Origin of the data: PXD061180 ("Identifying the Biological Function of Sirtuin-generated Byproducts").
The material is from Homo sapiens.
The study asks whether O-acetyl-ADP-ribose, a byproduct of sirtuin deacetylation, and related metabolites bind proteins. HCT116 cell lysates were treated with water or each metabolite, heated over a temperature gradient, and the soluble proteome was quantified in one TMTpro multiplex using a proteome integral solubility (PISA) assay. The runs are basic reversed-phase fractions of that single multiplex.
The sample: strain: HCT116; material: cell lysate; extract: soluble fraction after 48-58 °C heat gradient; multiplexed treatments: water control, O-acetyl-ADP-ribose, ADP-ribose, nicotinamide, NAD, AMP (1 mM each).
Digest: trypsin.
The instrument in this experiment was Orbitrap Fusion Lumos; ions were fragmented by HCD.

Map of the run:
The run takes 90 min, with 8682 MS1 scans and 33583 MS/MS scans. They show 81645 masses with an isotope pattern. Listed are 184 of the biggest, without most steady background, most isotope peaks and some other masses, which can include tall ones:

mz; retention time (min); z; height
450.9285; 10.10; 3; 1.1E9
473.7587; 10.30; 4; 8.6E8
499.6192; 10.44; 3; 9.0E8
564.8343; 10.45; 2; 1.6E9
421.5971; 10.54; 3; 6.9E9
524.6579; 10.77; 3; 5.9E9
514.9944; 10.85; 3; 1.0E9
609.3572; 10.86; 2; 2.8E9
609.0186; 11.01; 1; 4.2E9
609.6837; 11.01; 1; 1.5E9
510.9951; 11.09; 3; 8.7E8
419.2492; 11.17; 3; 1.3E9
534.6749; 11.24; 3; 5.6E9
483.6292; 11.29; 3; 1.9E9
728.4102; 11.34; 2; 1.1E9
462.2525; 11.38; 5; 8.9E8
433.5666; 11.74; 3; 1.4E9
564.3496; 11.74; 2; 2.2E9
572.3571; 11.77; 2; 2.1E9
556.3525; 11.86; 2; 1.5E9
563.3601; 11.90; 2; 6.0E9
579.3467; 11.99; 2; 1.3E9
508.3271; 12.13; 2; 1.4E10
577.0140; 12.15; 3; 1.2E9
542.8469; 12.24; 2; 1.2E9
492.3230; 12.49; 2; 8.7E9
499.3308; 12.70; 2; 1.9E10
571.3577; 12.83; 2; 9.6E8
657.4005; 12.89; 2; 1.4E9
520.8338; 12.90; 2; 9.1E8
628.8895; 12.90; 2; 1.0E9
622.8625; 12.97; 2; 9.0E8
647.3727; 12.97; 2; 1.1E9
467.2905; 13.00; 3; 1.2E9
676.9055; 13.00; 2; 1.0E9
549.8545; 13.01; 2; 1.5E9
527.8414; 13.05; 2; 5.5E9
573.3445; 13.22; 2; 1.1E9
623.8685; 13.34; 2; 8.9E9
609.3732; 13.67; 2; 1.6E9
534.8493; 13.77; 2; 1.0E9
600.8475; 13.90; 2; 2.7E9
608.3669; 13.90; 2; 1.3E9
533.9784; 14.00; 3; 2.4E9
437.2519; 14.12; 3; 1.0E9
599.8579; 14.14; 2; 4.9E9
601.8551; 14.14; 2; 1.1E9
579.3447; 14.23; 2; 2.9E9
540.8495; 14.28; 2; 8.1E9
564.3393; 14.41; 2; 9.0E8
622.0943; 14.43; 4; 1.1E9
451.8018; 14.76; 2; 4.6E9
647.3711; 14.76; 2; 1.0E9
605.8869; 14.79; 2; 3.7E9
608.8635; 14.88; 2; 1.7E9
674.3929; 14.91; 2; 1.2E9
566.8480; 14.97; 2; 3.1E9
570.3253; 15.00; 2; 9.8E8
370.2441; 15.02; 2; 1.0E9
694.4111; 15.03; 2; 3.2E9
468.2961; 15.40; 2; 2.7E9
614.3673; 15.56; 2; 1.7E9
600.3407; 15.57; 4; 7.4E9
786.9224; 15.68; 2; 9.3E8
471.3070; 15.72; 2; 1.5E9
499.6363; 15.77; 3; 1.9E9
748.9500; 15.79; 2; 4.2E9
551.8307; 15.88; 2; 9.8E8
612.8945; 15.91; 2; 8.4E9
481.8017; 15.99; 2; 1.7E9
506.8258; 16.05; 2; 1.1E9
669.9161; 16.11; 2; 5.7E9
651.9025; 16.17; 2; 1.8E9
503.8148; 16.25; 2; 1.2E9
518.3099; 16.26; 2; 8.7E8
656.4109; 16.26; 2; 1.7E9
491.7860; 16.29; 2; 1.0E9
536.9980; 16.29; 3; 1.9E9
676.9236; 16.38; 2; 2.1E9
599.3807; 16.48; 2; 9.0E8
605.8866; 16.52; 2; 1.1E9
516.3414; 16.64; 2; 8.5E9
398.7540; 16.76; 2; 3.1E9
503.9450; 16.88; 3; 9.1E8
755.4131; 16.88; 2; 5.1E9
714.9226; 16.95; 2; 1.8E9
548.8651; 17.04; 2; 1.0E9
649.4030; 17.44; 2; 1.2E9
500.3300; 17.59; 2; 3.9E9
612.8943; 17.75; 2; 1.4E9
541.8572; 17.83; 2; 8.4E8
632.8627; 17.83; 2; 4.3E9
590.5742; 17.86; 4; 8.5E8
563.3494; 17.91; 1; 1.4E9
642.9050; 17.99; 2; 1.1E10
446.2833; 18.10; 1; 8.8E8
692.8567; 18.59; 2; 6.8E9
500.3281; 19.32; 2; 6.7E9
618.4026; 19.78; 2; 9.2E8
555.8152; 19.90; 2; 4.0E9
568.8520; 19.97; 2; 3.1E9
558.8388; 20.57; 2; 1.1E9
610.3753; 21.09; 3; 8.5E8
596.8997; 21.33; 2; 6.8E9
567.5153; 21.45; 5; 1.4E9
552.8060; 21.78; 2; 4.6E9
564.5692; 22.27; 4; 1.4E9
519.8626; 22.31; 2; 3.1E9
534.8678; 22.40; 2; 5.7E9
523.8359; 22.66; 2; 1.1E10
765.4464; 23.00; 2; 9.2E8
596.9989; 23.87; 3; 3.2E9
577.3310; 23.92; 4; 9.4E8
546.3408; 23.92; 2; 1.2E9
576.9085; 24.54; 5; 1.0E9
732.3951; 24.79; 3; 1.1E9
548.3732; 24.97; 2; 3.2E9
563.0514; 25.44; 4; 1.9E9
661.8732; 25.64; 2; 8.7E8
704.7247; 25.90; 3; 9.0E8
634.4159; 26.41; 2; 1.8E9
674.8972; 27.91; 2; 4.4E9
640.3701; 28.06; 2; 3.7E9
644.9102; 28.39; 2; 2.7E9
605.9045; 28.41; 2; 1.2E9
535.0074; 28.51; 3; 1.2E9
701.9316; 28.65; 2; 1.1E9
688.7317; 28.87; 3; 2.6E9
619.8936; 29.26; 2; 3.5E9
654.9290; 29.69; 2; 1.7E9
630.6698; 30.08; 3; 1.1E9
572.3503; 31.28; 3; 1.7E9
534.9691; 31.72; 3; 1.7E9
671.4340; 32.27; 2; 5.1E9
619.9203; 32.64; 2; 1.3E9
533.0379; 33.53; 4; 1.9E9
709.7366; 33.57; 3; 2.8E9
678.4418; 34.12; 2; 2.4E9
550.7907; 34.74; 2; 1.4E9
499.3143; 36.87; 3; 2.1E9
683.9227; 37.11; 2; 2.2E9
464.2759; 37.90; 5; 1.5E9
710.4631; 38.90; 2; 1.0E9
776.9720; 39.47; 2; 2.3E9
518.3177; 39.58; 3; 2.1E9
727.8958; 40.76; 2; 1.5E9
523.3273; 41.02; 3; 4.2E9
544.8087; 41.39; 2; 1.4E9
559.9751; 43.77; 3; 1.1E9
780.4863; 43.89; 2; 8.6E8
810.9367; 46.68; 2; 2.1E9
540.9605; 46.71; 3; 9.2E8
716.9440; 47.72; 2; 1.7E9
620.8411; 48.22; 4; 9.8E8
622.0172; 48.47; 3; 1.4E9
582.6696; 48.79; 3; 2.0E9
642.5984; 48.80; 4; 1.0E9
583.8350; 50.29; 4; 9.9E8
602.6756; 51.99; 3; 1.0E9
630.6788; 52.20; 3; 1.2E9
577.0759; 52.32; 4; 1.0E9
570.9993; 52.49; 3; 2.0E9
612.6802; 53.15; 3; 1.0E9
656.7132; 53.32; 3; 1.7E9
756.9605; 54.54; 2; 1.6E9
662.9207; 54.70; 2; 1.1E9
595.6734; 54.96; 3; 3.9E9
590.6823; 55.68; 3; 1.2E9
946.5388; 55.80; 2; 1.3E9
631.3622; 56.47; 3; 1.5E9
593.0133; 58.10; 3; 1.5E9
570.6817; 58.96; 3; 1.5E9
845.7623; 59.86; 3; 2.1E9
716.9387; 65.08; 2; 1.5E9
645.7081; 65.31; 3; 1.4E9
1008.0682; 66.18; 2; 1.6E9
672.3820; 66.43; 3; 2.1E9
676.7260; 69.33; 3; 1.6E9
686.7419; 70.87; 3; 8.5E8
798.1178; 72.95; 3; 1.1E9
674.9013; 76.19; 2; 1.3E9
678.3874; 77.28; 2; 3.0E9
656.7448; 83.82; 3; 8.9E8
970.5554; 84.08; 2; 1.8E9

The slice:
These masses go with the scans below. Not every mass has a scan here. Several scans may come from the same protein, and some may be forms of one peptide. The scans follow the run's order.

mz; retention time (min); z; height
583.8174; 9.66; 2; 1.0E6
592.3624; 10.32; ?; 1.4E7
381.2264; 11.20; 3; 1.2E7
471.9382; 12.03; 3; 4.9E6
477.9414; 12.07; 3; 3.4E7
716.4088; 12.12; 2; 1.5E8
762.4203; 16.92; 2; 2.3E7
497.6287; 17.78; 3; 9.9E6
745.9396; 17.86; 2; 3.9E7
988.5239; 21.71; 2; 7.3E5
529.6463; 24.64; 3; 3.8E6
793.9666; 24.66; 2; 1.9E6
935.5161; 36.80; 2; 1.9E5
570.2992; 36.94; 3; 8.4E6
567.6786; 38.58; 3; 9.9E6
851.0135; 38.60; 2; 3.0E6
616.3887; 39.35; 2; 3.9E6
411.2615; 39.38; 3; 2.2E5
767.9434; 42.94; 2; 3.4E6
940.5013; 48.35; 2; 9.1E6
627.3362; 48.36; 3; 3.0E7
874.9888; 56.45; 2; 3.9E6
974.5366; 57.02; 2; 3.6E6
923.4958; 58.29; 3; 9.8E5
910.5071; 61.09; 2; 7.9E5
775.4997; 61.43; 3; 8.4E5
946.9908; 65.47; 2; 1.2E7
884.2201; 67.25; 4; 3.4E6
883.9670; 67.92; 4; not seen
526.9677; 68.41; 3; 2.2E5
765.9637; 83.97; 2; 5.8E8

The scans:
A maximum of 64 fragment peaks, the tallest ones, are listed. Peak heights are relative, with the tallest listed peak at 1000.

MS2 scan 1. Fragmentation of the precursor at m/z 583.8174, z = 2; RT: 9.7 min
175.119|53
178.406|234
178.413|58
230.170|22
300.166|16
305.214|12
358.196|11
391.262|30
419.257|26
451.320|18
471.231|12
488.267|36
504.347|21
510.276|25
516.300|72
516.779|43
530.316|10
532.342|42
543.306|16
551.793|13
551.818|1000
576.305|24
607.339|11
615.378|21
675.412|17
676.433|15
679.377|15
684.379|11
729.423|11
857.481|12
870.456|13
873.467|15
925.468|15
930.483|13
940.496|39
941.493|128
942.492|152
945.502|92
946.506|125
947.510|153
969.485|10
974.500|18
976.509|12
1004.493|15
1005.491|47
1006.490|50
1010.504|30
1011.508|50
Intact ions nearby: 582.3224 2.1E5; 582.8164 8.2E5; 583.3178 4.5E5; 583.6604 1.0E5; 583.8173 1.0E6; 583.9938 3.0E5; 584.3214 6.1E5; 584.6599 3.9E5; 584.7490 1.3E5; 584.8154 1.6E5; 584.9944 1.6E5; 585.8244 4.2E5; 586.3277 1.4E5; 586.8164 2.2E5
Peak assignments:
175.119 y1
305.214 whole tag
391.262 a1
419.257 b1
471.231 y4-NH3
504.347 a2
532.342 b2
551.818 precursor-CH4SO^2+
615.378 b3-CH4SO
679.377 b3
684.379 y6-CH4SO
729.423 b4-CH4SO
857.481 b5-CH4SO
974.500 b6-H2O
Leading candidate: [+304.2071]-NLM[+15.9949]NQAR [30%]

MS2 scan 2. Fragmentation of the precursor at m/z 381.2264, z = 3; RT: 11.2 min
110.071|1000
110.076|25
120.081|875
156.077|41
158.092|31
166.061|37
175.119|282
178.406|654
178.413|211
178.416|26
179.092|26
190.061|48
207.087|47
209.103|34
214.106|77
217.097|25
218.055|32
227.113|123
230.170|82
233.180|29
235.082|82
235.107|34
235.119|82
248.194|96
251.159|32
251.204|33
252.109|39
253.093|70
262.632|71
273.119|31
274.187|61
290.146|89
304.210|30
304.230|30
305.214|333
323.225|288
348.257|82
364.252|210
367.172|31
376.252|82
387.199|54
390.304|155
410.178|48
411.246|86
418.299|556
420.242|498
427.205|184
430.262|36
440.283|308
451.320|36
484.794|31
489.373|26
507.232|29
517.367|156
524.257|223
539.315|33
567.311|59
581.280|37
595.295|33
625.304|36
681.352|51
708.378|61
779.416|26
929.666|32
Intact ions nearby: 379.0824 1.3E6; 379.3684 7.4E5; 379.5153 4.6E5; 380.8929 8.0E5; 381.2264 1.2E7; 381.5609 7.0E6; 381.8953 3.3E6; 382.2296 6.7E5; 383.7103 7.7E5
Peak assignments:
110.071 imm H
158.092 y1-NH3
175.119 y1
214.106 y3^2+
262.632 y4^2+
273.119 y2-NH3
290.146 y2
305.214 whole tag
390.304 a1
410.178 y3-NH3
418.299 b1
427.205 y3
489.373 a2
507.232 y4-NH3
517.367 b2
524.257 y4
625.304 y5
Leading candidate: [+304.2071]-LVTPHDR [99%]

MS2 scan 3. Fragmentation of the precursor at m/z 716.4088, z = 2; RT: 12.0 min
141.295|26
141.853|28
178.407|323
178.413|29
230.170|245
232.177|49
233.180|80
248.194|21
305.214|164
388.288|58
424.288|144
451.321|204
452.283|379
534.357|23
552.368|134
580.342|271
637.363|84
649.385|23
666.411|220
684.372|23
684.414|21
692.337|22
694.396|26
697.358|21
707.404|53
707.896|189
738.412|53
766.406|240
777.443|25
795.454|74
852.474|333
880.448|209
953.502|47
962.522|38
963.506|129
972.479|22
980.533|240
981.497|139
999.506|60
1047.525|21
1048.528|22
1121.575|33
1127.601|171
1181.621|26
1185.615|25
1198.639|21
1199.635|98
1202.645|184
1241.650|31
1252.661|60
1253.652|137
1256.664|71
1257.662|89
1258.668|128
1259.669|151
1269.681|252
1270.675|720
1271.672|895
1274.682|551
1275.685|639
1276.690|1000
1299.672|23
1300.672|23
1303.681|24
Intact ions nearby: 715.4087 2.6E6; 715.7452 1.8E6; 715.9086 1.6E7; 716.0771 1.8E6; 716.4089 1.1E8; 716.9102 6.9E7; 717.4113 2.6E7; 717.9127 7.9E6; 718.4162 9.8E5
Peak assignments:
305.214 whole tag
424.288 a1
451.321 y1
452.283 b1
534.357 y2-H2O
552.368 y2
580.342 b2
637.363 b3
649.385 y3-NH3
666.411 y3
707.404 precursor-H2O^2+
707.896 precursor-NH3^2+
738.412 a4
766.406 b4
777.443 y4-H2O
795.454 y4
852.474 y5
880.448 b5
953.502 a6
962.522 y6-H2O
963.506 y6-NH3
980.533 y6
981.497 b6
Leading candidate: [+304.2071]-FQGENTK[+304.2071] [99%]

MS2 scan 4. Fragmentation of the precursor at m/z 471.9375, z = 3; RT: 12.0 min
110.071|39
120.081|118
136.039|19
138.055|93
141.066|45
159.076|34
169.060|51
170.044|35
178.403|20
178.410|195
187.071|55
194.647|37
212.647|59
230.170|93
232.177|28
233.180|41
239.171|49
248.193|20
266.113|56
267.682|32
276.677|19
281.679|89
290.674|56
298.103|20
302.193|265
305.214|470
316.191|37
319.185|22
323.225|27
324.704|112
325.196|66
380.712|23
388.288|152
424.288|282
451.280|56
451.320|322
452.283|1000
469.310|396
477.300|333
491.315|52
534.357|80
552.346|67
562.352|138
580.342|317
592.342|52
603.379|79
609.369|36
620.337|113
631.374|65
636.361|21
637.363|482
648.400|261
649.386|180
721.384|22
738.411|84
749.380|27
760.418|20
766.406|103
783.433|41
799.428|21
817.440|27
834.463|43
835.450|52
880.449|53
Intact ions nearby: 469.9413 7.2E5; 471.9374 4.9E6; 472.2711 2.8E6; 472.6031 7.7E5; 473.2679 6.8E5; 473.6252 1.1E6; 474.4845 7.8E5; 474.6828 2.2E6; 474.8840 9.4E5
Against scan 3, this peptide measures about 18.01 Da lighter. Recurring here: that scan's b1, b2, b3, b4, b5 and y1. Moved by the same mass: scan 3's y2 to 534.357, y3 to 648.400, y5 to 834.463.
Peak assignments:
120.081 imm F
159.076 int(GE-CO)
169.060 int(GE-H2O)
187.071 int(GE)
267.682 y2^2+
305.214 whole tag
316.191 y3-NH3^2+
324.704 y3^2+
380.712 y4-NH3^2+
424.288 a1
451.320 y1
452.283 b1
534.357 y2
552.346 a2
580.342 b2
609.369 a3
620.337 b3-NH3
631.374 y3-NH3
637.363 b3
648.400 y3
738.411 a4
749.380 b4-NH3
760.418 y4-NH3
766.406 b4
817.440 y5-NH3
834.463 y5
880.449 b5
Leading candidate: [+304.2071]-FQGENT[-18.0106]K[+304.2071] [90%]

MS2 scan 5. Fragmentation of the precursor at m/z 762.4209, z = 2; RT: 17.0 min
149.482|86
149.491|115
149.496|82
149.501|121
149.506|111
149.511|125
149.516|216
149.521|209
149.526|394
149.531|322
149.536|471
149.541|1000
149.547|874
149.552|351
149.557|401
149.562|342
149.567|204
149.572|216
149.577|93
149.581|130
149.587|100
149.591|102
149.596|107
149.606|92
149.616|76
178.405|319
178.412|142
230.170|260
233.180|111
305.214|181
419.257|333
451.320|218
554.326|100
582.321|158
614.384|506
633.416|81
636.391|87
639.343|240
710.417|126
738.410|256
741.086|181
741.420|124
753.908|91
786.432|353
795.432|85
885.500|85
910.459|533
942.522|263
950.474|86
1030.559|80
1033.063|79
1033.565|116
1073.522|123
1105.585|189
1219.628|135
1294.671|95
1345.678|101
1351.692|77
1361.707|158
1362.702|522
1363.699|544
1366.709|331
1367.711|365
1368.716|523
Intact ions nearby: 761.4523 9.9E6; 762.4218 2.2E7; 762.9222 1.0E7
Peak assignments:
305.214 whole tag
419.257 b1
451.320 y1
554.326 a2
582.321 b2
614.384 y2
639.343 b3
710.417 a4
738.410 b4
753.908 precursor-NH3^2+
786.432 y4
795.432 b5
885.500 y5
910.459 b6
942.522 y6
1073.522 b7
1105.585 y7
Leading candidate: [+304.2071]-NYGVGDYK[+304.2071] [99%]

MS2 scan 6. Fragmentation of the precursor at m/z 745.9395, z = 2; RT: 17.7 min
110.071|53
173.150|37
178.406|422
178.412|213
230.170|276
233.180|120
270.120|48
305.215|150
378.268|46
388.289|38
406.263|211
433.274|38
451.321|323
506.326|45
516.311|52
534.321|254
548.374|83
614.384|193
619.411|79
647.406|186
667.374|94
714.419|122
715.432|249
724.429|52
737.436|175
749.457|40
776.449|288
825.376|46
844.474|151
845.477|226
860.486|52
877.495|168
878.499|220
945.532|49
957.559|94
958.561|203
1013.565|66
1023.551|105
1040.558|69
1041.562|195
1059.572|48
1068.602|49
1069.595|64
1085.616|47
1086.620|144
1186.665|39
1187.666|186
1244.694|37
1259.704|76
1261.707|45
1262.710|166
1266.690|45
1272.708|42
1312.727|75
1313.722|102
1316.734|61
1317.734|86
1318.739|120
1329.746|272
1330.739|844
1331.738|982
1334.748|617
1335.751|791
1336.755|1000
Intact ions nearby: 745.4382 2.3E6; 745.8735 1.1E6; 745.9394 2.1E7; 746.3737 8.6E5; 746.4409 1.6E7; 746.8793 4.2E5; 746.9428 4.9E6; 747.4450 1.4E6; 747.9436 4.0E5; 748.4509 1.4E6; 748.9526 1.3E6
Peak assignments:
305.215 whole tag
378.268 a1
406.263 b1
451.321 y1
506.326 a2
516.311 b2-H2O
534.321 b2
614.384 y2
619.411 a3
647.406 b3
715.432 y3
776.449 b4
844.474 y4
877.495 b5
957.559 y5
1040.558 b6
1085.616 y6
Leading candidate: [+304.2071]-TQLETYK[+304.2071] [99%]

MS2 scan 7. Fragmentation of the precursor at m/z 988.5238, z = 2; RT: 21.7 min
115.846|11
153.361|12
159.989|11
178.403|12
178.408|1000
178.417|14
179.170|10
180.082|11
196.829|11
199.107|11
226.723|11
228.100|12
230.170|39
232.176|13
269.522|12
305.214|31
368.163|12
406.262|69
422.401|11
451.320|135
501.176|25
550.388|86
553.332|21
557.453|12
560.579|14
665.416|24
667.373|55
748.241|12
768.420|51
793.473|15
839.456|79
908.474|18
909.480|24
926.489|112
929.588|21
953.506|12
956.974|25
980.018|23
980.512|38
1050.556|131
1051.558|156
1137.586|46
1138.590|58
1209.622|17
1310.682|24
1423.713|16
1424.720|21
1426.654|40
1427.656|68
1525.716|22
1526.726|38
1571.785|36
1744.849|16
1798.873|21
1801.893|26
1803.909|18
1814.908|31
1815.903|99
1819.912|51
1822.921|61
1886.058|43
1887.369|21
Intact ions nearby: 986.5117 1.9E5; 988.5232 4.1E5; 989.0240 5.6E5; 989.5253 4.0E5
Peak assignments:
305.214 whole tag
406.262 b1
451.320 y1
501.176 int(PC[+57.0215]QD)
550.388 y2
553.332 b2
665.416 y3
667.373 b3
768.420 b4
793.473 y4
839.456 b5
908.474 b6-H2O
926.489 b6
953.506 y5
980.018 precursor-NH3^2+
980.512 precursor-NH3^2+ 13C
1050.556 y6
1051.558 y6 13C
1137.586 y7
1138.590 y7 13C
1423.713 y10
1424.720 y10 13C
1426.654 b10
1427.656 b10 13C
1525.716 b11
1526.726 b11 13C
Leading candidate: [+304.2071]-TFNTASPC[+57.0215]QDVK[+304.2071] [99%]

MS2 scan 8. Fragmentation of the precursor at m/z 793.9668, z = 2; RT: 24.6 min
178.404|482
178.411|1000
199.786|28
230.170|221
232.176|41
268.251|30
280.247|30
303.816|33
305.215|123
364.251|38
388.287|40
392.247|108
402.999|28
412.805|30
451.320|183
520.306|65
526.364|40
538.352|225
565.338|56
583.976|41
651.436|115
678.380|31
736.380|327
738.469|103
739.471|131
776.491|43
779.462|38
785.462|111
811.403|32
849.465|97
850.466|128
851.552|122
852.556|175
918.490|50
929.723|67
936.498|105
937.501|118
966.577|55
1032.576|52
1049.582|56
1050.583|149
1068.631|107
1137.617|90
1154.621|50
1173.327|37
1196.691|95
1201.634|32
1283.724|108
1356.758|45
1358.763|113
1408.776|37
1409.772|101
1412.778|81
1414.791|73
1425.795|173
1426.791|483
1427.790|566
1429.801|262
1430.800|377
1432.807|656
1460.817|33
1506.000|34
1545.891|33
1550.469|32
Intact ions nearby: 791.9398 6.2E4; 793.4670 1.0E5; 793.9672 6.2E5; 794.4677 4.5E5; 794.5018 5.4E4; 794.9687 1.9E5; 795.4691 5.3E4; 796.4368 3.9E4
Peak assignments:
305.215 whole tag
364.251 a1
392.247 b1
451.320 y1
520.306 b2
538.352 y2
651.436 y3
736.380 b4
738.469 y4
849.465 b5
851.552 y5
918.490 b6-H2O
936.498 b6
937.501 b6 13C
966.577 y6
1049.582 b7
Leading candidate: [+304.2071]-SQTDLSLSK[+304.2071] [99%]

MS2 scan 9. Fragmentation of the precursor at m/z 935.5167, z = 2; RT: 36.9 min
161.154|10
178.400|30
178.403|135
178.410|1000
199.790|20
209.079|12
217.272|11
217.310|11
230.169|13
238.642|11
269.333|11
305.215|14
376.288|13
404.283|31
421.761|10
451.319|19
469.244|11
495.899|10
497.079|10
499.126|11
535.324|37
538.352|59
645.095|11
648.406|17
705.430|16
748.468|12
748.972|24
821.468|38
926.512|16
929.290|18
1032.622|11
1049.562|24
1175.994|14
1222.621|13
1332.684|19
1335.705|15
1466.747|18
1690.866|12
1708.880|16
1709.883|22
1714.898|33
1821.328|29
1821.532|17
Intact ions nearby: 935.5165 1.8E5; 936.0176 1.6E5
Peak assignments:
305.215 whole tag
376.288 a1
404.283 b1
451.319 y1
535.324 b2
538.352 y2
648.406 b3
705.430 b4
821.468 y5
926.512 precursor-H2O^2+
1049.562 b7
1222.621 y9
1332.684 b10
1335.705 y10
1466.747 y11
Leading candidate: [+304.2071]-VMLGETNPADSK[+304.2071] [99%]

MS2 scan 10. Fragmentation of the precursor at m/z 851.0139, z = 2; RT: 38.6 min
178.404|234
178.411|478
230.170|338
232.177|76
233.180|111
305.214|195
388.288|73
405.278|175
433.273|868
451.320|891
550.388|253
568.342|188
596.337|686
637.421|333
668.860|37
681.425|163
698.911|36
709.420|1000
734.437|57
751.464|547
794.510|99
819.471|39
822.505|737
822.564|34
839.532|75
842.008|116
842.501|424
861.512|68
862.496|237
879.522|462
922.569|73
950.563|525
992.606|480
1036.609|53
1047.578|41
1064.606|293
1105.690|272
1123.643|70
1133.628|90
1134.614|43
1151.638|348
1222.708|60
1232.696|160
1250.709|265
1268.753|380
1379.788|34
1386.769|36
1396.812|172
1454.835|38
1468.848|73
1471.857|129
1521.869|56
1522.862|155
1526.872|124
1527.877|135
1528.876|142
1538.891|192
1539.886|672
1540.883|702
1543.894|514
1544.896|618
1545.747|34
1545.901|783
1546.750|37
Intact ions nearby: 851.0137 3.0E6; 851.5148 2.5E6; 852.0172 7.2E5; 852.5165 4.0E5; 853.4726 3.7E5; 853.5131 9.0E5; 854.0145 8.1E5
Peak assignments:
305.214 whole tag
405.278 a1
433.273 b1
451.320 y1
550.388 y2
568.342 a2
596.337 b2
637.421 y3
681.425 a3
709.420 b3
734.437 y4-NH3
751.464 y4
794.510 a4
822.505 b4
842.008 precursor-H2O^2+
842.501 precursor-NH3^2+
861.512 y5-H2O
862.496 y5-NH3
879.522 y5
922.569 a5
950.563 b5
992.606 y6
1036.609 a6
1047.578 b6-NH3
1064.606 b6
1105.690 y7
1123.643 a7
1133.628 b7-H2O
1134.614 b7-NH3
1151.638 b7
1222.708 a8
1232.696 b8-H2O
1250.709 b8
1268.753 y8
Leading candidate: [+304.2071]-QYLLQNSVK[+304.2071] [99%]

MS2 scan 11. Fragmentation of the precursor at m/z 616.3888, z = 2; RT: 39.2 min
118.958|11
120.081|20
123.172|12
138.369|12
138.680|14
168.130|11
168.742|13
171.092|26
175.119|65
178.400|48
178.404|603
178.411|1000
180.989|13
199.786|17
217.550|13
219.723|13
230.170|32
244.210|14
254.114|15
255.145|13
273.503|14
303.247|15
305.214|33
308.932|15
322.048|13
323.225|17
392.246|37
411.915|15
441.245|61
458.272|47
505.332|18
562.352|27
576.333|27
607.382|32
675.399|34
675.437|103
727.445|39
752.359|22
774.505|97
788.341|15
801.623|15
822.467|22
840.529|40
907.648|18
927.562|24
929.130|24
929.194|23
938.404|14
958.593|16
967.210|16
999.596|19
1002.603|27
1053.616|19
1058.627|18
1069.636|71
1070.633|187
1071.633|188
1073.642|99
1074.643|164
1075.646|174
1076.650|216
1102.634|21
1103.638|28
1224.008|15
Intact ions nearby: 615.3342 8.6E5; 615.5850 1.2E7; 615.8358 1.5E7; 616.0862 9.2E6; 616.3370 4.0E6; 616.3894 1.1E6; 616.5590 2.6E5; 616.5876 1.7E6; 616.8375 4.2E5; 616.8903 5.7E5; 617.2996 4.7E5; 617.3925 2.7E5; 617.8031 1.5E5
Peak assignments:
175.119 y1
305.214 whole tag
392.246 b1
441.245 y4-NH3
458.272 y4
505.332 b2
562.352 b3
607.382 precursor-H2O^2+
675.437 b4
727.445 y7
774.505 b5
840.529 y8
958.593 b7
Leading candidate: [+304.2071]-SIGIVPSVR [90%]

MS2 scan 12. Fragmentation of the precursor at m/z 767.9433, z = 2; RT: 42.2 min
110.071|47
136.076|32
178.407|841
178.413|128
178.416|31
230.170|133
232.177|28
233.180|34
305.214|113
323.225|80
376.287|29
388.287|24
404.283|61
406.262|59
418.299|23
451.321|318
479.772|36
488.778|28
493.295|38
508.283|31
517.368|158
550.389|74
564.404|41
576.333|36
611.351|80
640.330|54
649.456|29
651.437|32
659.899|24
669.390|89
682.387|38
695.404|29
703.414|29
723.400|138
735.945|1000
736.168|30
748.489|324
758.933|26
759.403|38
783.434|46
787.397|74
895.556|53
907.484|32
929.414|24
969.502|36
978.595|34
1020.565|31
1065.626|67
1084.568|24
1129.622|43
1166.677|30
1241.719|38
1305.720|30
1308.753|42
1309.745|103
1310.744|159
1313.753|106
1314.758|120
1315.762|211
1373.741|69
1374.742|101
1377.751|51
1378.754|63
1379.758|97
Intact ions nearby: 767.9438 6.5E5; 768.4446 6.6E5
Peak assignments:
305.214 whole tag
406.262 b1
451.321 y1
493.295 b2
564.404 y2
576.333 b3-CH4SO
640.330 b3
651.437 y3
723.400 b4-CH4SO
735.945 precursor-CH4SO^2+
748.489 y4
758.933 precursor-H2O^2+
759.403 a4
787.397 b4
895.556 y5
907.484 b6-CH4SO
978.595 y6-CH4SO
1020.565 b7-CH4SO
1065.626 y7-CH4SO
1084.568 b7
1129.622 y7
Leading candidate: [+304.2071]-TSM[+15.9949]FPSLK[+304.2071] [99%]

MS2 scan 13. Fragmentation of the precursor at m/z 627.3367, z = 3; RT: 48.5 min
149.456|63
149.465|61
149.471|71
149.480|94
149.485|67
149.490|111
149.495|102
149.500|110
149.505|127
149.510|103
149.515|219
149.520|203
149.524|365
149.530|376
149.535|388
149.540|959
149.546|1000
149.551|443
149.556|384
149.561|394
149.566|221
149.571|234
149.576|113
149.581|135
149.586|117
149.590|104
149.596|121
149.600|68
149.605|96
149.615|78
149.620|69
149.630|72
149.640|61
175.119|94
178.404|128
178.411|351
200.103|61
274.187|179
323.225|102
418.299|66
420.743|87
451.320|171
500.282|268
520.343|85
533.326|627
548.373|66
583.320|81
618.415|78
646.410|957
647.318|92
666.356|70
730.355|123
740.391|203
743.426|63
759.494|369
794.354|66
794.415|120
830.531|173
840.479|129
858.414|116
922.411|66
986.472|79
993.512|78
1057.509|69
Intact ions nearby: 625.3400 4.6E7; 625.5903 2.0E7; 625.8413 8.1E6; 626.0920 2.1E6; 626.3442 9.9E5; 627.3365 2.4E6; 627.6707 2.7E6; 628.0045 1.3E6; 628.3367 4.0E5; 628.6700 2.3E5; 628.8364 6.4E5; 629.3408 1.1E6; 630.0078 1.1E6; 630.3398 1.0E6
Peak assignments:
175.119 y1
274.187 y2
418.299 b1
500.282 y4
533.326 b2
583.320 y5-CH4SO
618.415 a3
646.410 b3
647.318 y5
730.355 y6-CH4SO
759.494 b4
794.354 y6
830.531 b5
858.414 y7-CH4SO
922.411 y7
986.472 y8-CH4SO
1057.509 y9-CH4SO
Leading candidate: [+304.2071]-LDLIAQQM[+15.9949]M[+15.9949]PEVR [99%]

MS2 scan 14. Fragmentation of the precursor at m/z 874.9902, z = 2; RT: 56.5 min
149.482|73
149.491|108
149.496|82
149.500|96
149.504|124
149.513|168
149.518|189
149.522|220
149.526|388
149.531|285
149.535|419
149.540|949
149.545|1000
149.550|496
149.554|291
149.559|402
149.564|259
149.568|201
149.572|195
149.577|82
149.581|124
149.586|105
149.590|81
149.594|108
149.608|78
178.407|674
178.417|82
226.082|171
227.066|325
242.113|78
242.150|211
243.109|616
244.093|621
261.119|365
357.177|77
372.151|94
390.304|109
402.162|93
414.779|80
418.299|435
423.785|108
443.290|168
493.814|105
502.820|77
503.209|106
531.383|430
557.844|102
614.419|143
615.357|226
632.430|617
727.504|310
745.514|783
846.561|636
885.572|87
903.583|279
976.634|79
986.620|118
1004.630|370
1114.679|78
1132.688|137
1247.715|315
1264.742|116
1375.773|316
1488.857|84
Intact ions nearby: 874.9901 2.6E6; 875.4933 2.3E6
Peak assignments:
243.109 y2-H2O
244.093 y2-NH3
261.119 y2
357.177 y3-NH3
372.151 int(QDQ)
390.304 a1
402.162 int(GTQD)
418.299 b1
531.383 b2
614.419 b3-H2O
632.430 b3
727.504 b4-H2O
745.514 b4
846.561 b5
885.572 b6-H2O
903.583 b6
976.634 a7
986.620 b7-H2O
1004.630 b7
1114.679 b8-H2O
1132.688 b8
1247.715 b9
1375.773 b10
1488.857 b11
Leading candidate: [+304.2071]-IITITGTQDQIQN [99%]

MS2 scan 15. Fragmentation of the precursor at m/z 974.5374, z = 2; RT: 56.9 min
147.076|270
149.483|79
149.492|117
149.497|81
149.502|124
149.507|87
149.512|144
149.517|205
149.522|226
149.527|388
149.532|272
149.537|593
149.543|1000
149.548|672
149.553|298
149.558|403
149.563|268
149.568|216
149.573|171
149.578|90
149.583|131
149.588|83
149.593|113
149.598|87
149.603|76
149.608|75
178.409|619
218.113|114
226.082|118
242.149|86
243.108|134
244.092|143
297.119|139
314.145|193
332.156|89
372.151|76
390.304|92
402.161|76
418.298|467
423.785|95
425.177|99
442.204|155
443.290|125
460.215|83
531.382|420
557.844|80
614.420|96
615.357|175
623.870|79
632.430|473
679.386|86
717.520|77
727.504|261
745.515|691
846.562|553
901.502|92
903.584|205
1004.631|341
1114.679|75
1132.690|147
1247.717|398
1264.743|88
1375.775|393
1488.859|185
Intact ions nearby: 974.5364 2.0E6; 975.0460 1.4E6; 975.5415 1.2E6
Against scan 14, the neutral mass is about 199.09 Da heavier. The peaks in common include that scan's b4, b5, b6, b7, b8, b9, b10 and b11. Shifted by that mass: scan 14's y2 to 460.215 (y4 here).
Peak assignments:
147.076 y1
218.113 y2
314.145 y3-H2O
332.156 y3
372.151 int(QDQ)
390.304 a1
402.161 int(GTQD)
418.298 b1
442.204 y4-H2O
460.215 y4
531.382 b2
614.420 b3-H2O
632.430 b3
717.520 a4
727.504 b4-H2O
745.515 b4
846.562 b5
903.584 b6
1004.631 b7
1114.679 b8-H2O
1132.690 b8
1247.717 b9
1375.775 b10
1488.859 b11
Leading candidate: [+304.2071]-IITITGTQDQIQNAQ [99%]

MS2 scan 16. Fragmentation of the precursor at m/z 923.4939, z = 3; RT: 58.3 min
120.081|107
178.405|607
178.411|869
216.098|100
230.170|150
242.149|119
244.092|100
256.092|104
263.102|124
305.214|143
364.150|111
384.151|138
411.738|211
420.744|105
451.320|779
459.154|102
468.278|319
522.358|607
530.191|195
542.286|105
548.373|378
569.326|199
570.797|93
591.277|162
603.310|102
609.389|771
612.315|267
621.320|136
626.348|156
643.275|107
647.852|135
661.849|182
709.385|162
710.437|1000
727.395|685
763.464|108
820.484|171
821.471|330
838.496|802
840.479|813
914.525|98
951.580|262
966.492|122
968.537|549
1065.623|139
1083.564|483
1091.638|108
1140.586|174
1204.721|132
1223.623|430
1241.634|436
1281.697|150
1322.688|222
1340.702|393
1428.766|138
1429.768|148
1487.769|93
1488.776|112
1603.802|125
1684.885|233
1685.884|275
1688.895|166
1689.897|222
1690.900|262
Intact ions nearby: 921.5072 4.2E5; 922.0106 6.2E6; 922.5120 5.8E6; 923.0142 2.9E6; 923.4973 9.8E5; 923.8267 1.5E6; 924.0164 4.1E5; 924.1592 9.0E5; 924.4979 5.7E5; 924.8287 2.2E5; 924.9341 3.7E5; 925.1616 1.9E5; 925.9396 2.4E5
Peak assignments:
120.081 imm F
216.098 int(TN)
242.149 int(LQ)
244.092 int(QD)
263.102 int(FD)
305.214 whole tag
364.150 int(FDT)
451.320 y1
468.278 b1
522.358 y2
569.326 b2
609.389 y3
626.348 b3
709.385 b4-H2O
710.437 y4
727.395 b4
820.484 y5-H2O
821.471 y5-NH3
838.496 y5
840.479 b5
951.580 y6
968.537 b6
1065.623 y7
1083.564 b7
1140.586 b8
1223.623 b9-H2O
1241.634 b9
1281.697 y9
1322.688 b10-H2O
1340.702 b10
1428.766 y10
1429.768 y10 13C
1487.769 b11
1488.776 b11 13C
Leading candidate: [+304.2071]-YTGTLQDGTVFDTNIQTSAK[+304.2071] [99%]

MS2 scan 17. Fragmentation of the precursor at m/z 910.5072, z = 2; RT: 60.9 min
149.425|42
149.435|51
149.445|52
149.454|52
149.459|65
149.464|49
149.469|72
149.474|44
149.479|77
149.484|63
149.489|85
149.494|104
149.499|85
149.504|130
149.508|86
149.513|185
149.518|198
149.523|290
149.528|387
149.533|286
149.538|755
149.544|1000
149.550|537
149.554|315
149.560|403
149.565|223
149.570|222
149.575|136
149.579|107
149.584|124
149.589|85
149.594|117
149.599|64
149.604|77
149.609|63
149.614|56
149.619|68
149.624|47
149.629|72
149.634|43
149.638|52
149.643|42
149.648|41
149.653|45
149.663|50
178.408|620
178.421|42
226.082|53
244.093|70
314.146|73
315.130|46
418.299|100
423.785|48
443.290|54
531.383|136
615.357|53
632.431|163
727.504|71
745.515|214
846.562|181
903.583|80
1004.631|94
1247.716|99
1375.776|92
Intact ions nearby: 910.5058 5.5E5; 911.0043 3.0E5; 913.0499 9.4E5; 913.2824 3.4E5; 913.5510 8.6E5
Relative to scan 14, this peptide measures about 71.03 Da heavier. The peaks in common include that scan's b2, b3, b4, b5, b6, b7, b9 and b10.
Peak assignments:
314.146 y3-H2O
315.130 y3-NH3
418.299 b1
531.383 b2
632.431 b3
727.504 b4-H2O
745.515 b4
846.562 b5
903.583 b6
1004.631 b7
1247.716 b9
1375.776 b10
Leading candidate: [+304.2071]-IITITGTQDQIQNA [90%]

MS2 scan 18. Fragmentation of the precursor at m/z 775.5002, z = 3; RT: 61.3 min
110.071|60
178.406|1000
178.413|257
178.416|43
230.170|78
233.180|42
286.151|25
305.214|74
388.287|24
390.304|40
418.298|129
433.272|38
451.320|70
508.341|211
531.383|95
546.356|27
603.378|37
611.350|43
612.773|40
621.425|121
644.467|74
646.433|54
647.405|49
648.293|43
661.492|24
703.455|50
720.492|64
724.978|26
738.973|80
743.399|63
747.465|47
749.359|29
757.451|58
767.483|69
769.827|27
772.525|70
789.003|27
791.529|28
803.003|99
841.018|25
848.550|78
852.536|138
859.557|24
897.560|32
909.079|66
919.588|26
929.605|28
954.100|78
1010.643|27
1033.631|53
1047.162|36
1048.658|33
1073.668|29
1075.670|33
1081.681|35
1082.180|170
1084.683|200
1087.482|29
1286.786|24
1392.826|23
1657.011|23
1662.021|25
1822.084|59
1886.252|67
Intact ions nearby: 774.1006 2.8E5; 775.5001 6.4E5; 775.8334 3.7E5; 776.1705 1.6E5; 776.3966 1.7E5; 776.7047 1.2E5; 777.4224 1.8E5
Peak assignments:
305.214 whole tag
390.304 a1
418.298 b1
451.320 y1
508.341 y2
531.383 b2
621.425 y3
644.467 b3
646.433 b6^2+
703.455 b7^2+
720.492 y4
738.973 b8^2+
767.483 b9^2+
769.827 precursor-NH3^3+
772.525 b4
791.529 y5
803.003 b10^2+
841.018 y11^2+
848.550 y6
852.536 b11^2+
859.557 b5
897.560 y12^2+
909.079 b12^2+
919.588 y7
954.100 y13^2+
1033.631 y8
Leading candidate: [+304.2071]-ILLQSK[+304.2071]NAGAVIGK[+304.2071] [99%]

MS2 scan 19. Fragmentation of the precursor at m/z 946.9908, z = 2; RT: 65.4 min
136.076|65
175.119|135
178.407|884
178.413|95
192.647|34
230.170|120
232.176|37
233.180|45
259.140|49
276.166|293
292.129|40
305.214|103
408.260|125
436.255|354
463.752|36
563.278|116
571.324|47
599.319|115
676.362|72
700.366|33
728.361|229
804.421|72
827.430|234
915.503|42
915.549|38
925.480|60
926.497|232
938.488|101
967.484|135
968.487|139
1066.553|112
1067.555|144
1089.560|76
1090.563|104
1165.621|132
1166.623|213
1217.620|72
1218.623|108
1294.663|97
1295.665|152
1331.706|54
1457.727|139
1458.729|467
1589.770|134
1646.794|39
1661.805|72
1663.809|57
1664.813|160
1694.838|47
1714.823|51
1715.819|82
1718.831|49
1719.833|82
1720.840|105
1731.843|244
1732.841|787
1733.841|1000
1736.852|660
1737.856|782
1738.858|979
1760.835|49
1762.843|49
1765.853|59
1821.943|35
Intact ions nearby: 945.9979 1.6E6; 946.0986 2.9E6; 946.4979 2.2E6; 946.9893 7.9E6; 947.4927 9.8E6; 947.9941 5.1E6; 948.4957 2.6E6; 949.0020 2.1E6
Peak assignments:
136.076 imm Y
175.119 y1
259.140 y2-NH3
276.166 y2
305.214 whole tag
408.260 a1
436.255 b1
563.278 y5
571.324 a2
599.319 b2
676.362 y6
700.366 a3
728.361 b3
804.421 y7
827.430 b4
926.497 b5
967.484 y8
968.487 y8 13C
1066.553 y9
1067.555 y9 13C
1089.560 b6
1090.563 b6 13C
1165.621 y10
1217.620 b7
1218.623 b7 13C
1294.663 y11
1295.665 y11 13C
1457.727 y12
Leading candidate: [+304.2071]-MYEVVYQIGTETR [99%]

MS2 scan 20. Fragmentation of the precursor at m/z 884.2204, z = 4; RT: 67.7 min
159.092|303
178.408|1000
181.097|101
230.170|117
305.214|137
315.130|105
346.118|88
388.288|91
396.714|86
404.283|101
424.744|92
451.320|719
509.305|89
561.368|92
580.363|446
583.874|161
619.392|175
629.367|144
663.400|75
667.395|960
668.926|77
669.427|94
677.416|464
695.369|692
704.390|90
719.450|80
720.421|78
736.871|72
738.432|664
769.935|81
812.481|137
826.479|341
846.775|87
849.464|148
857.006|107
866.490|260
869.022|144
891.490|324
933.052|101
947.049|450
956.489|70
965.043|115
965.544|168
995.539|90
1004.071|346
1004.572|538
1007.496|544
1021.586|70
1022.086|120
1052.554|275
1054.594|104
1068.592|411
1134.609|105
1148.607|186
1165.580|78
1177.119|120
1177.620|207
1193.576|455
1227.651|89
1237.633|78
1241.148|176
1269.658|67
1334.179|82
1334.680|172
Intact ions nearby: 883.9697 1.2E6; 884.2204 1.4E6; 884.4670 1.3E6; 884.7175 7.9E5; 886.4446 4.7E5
Peak assignments:
305.214 whole tag
315.130 int(QGE)
346.118 int(C[+57.0215]GQ)
424.744 y5-H2O^2+
451.320 y1
509.305 b2
580.363 y2
629.367 b9^2+
667.395 y3
695.369 b4
720.421 y4-H2O
738.432 y4
769.935 b12^2+
826.479 b13^2+
849.464 y5-NH3
866.490 y5
891.490 b6
947.049 b15^2+
995.539 y6
1004.071 b16^2+
1004.572 b7
1052.554 y7
1068.592 b17^2+
1148.607 b18^2+
1177.119 b19^2+
1177.620 b19^2+ 13C
1237.633 y9
1241.148 b20^2+
1269.658 b21^2+
1334.179 b22^2+
1334.680 b22^2+ 13C
Leading candidate: [+304.2071]-GFGEPVLPRPPSLIQNEC[+57.0215]GQGEQASEK[+304.2071] at M+1 [90%]

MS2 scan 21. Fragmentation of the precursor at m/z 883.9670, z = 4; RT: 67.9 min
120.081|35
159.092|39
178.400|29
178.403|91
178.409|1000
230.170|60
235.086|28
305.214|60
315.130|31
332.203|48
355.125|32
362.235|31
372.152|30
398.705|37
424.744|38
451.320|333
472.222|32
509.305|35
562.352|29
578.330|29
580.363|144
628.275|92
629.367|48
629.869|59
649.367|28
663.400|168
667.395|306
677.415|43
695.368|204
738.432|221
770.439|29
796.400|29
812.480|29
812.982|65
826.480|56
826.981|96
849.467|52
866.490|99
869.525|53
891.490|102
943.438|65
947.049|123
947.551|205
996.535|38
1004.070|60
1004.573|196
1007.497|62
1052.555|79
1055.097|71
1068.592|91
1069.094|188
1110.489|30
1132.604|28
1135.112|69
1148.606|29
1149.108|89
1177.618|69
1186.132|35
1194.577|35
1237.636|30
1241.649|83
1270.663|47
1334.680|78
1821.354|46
Peak assignments:
120.081 imm F
305.214 whole tag
315.130 int(QGE)
362.235 b1
372.152 int(QNE)
424.744 y5-H2O^2+
451.320 y1
509.305 b2
562.352 y2-H2O
580.363 y2
629.367 b9^2+
629.869 b9^2+ 13C
667.395 y3
695.368 b4
738.432 y4
826.480 b13^2+
826.981 b13^2+ 13C
849.467 y5-NH3
866.490 y5
891.490 b6
947.049 b15^2+
947.551 b15^2+ 13C
1004.070 b16^2+
1004.573 b7
1052.555 y7
1068.592 b17^2+
1069.094 b17^2+ 13C
1148.606 b18^2+
1237.636 y9
Leading candidate: [+304.2071]-GFGEPVLPRPPSLIQNEC[+57.0215]GQGEQASEK[+304.2071] [99%]

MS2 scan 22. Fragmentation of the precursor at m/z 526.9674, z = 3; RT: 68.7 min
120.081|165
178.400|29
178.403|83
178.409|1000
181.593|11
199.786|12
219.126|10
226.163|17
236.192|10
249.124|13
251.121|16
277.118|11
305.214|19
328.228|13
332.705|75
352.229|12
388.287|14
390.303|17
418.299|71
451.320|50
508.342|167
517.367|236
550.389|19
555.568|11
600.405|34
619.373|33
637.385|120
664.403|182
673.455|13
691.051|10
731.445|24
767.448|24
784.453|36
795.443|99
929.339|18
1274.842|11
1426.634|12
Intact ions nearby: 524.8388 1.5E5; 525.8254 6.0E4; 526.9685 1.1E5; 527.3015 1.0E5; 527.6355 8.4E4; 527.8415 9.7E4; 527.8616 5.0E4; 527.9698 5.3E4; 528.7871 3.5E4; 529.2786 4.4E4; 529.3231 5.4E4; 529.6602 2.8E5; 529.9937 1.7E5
Peak assignments:
120.081 imm F
226.163 y1^2+
249.124 int(FE-CO)
277.118 int(FE)
305.214 whole tag
390.303 a1
418.299 b1
451.320 y1
508.342 y2
517.367 b2
600.405 b3-CH4SO
619.373 y3-H2O
637.385 y3
664.403 b3
731.445 b4-CH4SO
767.448 a4
784.453 y4
795.443 b4
Leading candidate: [+304.2071]-LVM[+15.9949]MFEGK[+304.2071] [99%]

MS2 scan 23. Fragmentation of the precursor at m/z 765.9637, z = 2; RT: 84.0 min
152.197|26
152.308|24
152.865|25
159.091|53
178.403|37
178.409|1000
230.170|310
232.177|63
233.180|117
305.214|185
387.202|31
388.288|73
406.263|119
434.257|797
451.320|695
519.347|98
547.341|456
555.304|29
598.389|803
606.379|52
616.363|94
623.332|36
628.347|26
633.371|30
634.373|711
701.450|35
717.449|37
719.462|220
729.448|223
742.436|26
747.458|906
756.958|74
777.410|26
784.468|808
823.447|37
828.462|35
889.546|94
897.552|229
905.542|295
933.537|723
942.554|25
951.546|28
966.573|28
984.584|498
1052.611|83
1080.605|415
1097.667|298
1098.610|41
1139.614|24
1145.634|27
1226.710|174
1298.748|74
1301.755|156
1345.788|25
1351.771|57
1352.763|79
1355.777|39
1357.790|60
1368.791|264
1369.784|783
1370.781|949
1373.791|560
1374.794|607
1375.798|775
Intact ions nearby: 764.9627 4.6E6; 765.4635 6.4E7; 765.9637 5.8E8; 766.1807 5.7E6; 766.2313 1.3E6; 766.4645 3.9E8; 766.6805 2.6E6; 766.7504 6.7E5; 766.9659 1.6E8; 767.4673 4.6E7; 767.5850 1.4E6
Peak assignments:
159.091 imm W
305.214 whole tag
387.202 int(SLW)
406.263 a1
434.257 b1
451.320 y1
519.347 a2
547.341 b2
598.389 y2
606.379 a3
616.363 b3-H2O
634.373 b3
719.462 a4
729.448 b4-H2O
747.458 b4
756.958 precursor-H2O^2+
784.468 y3
897.552 y4
905.542 a5
933.537 b5
966.573 y5-H2O
984.584 y5
1052.611 a6
1080.605 b6
1097.667 y6
Leading candidate: [+304.2071]-EISLWFK[+304.2071] [99%]

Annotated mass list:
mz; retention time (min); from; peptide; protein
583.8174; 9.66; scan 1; [+304.2071]-NLM[+15.9949]NQAR (only a guess); ATP6V1E1, if the peptide is right
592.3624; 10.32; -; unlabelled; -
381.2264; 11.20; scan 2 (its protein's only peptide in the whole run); [+304.2071]-LVTPHDR; SHC1 (rests on one peptide)
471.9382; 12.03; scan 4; [+304.2071]-FQGENT[-18.0106]K[+304.2071]; CCDC124
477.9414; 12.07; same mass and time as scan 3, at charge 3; [+304.2071]-FQGENTK[+304.2071]; CCDC124
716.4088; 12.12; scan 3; [+304.2071]-FQGENTK[+304.2071]; CCDC124
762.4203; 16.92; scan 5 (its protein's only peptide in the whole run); [+304.2071]-NYGVGDYK[+304.2071]; GLOD4 (rests on one peptide)
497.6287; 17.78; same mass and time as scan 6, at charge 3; [+304.2071]-TQLETYK[+304.2071]; HOOK1
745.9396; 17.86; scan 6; [+304.2071]-TQLETYK[+304.2071]; HOOK1
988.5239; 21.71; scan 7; [+304.2071]-TFNTASPC[+57.0215]QDVK[+304.2071]; HOOK1
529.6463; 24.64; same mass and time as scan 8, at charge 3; [+304.2071]-SQTDLSLSK[+304.2071]; SERPINB6
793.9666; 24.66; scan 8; [+304.2071]-SQTDLSLSK[+304.2071]; SERPINB6
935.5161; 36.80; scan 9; [+304.2071]-VMLGETNPADSK[+304.2071]; NME2 (or a close relative)
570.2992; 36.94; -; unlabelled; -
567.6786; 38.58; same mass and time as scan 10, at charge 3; [+304.2071]-QYLLQNSVK[+304.2071]; HNRNPK
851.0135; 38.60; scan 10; [+304.2071]-QYLLQNSVK[+304.2071]; HNRNPK
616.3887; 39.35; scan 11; [+304.2071]-SIGIVPSVR; PCYOX1
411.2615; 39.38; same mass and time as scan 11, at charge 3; [+304.2071]-SIGIVPSVR; PCYOX1
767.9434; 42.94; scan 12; [+304.2071]-TSM[+15.9949]FPSLK[+304.2071]; TBCE
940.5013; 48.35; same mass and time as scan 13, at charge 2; [+304.2071]-LDLIAQQM[+15.9949]M[+15.9949]PEVR; ATP6V1E1
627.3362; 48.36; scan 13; [+304.2071]-LDLIAQQM[+15.9949]M[+15.9949]PEVR; ATP6V1E1
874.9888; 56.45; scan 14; [+304.2071]-IITITGTQDQIQN; HNRNPK
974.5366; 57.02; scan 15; [+304.2071]-IITITGTQDQIQNAQ; HNRNPK
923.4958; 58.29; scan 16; [+304.2071]-YTGTLQDGTVFDTNIQTSAK[+304.2071]; FKBP3
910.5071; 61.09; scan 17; [+304.2071]-IITITGTQDQIQNA; HNRNPK
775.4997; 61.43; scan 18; [+304.2071]-ILLQSK[+304.2071]NAGAVIGK[+304.2071]; HNRNPK
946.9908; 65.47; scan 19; [+304.2071]-MYEVVYQIGTETR; PCYOX1
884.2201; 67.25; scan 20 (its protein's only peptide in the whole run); [+304.2071]-GFGEPVLPRPPSLIQNEC[+57.0215]GQGEQASEK[+304.2071] at M+1; UIMC1 (rests on one peptide)
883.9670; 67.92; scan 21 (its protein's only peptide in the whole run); [+304.2071]-GFGEPVLPRPPSLIQNEC[+57.0215]GQGEQASEK[+304.2071]; UIMC1 (rests on one peptide)
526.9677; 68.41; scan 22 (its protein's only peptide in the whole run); [+304.2071]-LVM[+15.9949]MFEGK[+304.2071]; AIF1L (rests on one peptide)
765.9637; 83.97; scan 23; [+304.2071]-EISLWFK[+304.2071]; NME2 (or a close relative)

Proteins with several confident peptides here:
- Scans 6 and 7: 2 peptides of Protein Hook homolog 1 (HOOK1, Q9UJC3). These scans cover residues 24-35 and 369-375 of its 728 residues.
- Scans 9 and 23: 2 peptides of Isoform 3 of Nucleoside diphosphate kinase B (NME2, P22392-2). These scans cover residues 89-100 and 244-250 of its 267 residues. Each could also come from a close relative.
- Scans 10, 14, 15, 17 and 18: 5 peptides of Heterogeneous nuclear ribonucleoprotein K (HNRNPK, P61978). These scans cover residues 47-60 and 434-456 of its 463 residues.
- Scans 11 and 19: 2 peptides of Prenylcysteine oxidase 1 (PCYOX1, Q9UHG3). These scans cover residues 292-304 and 382-390 of its 505 residues.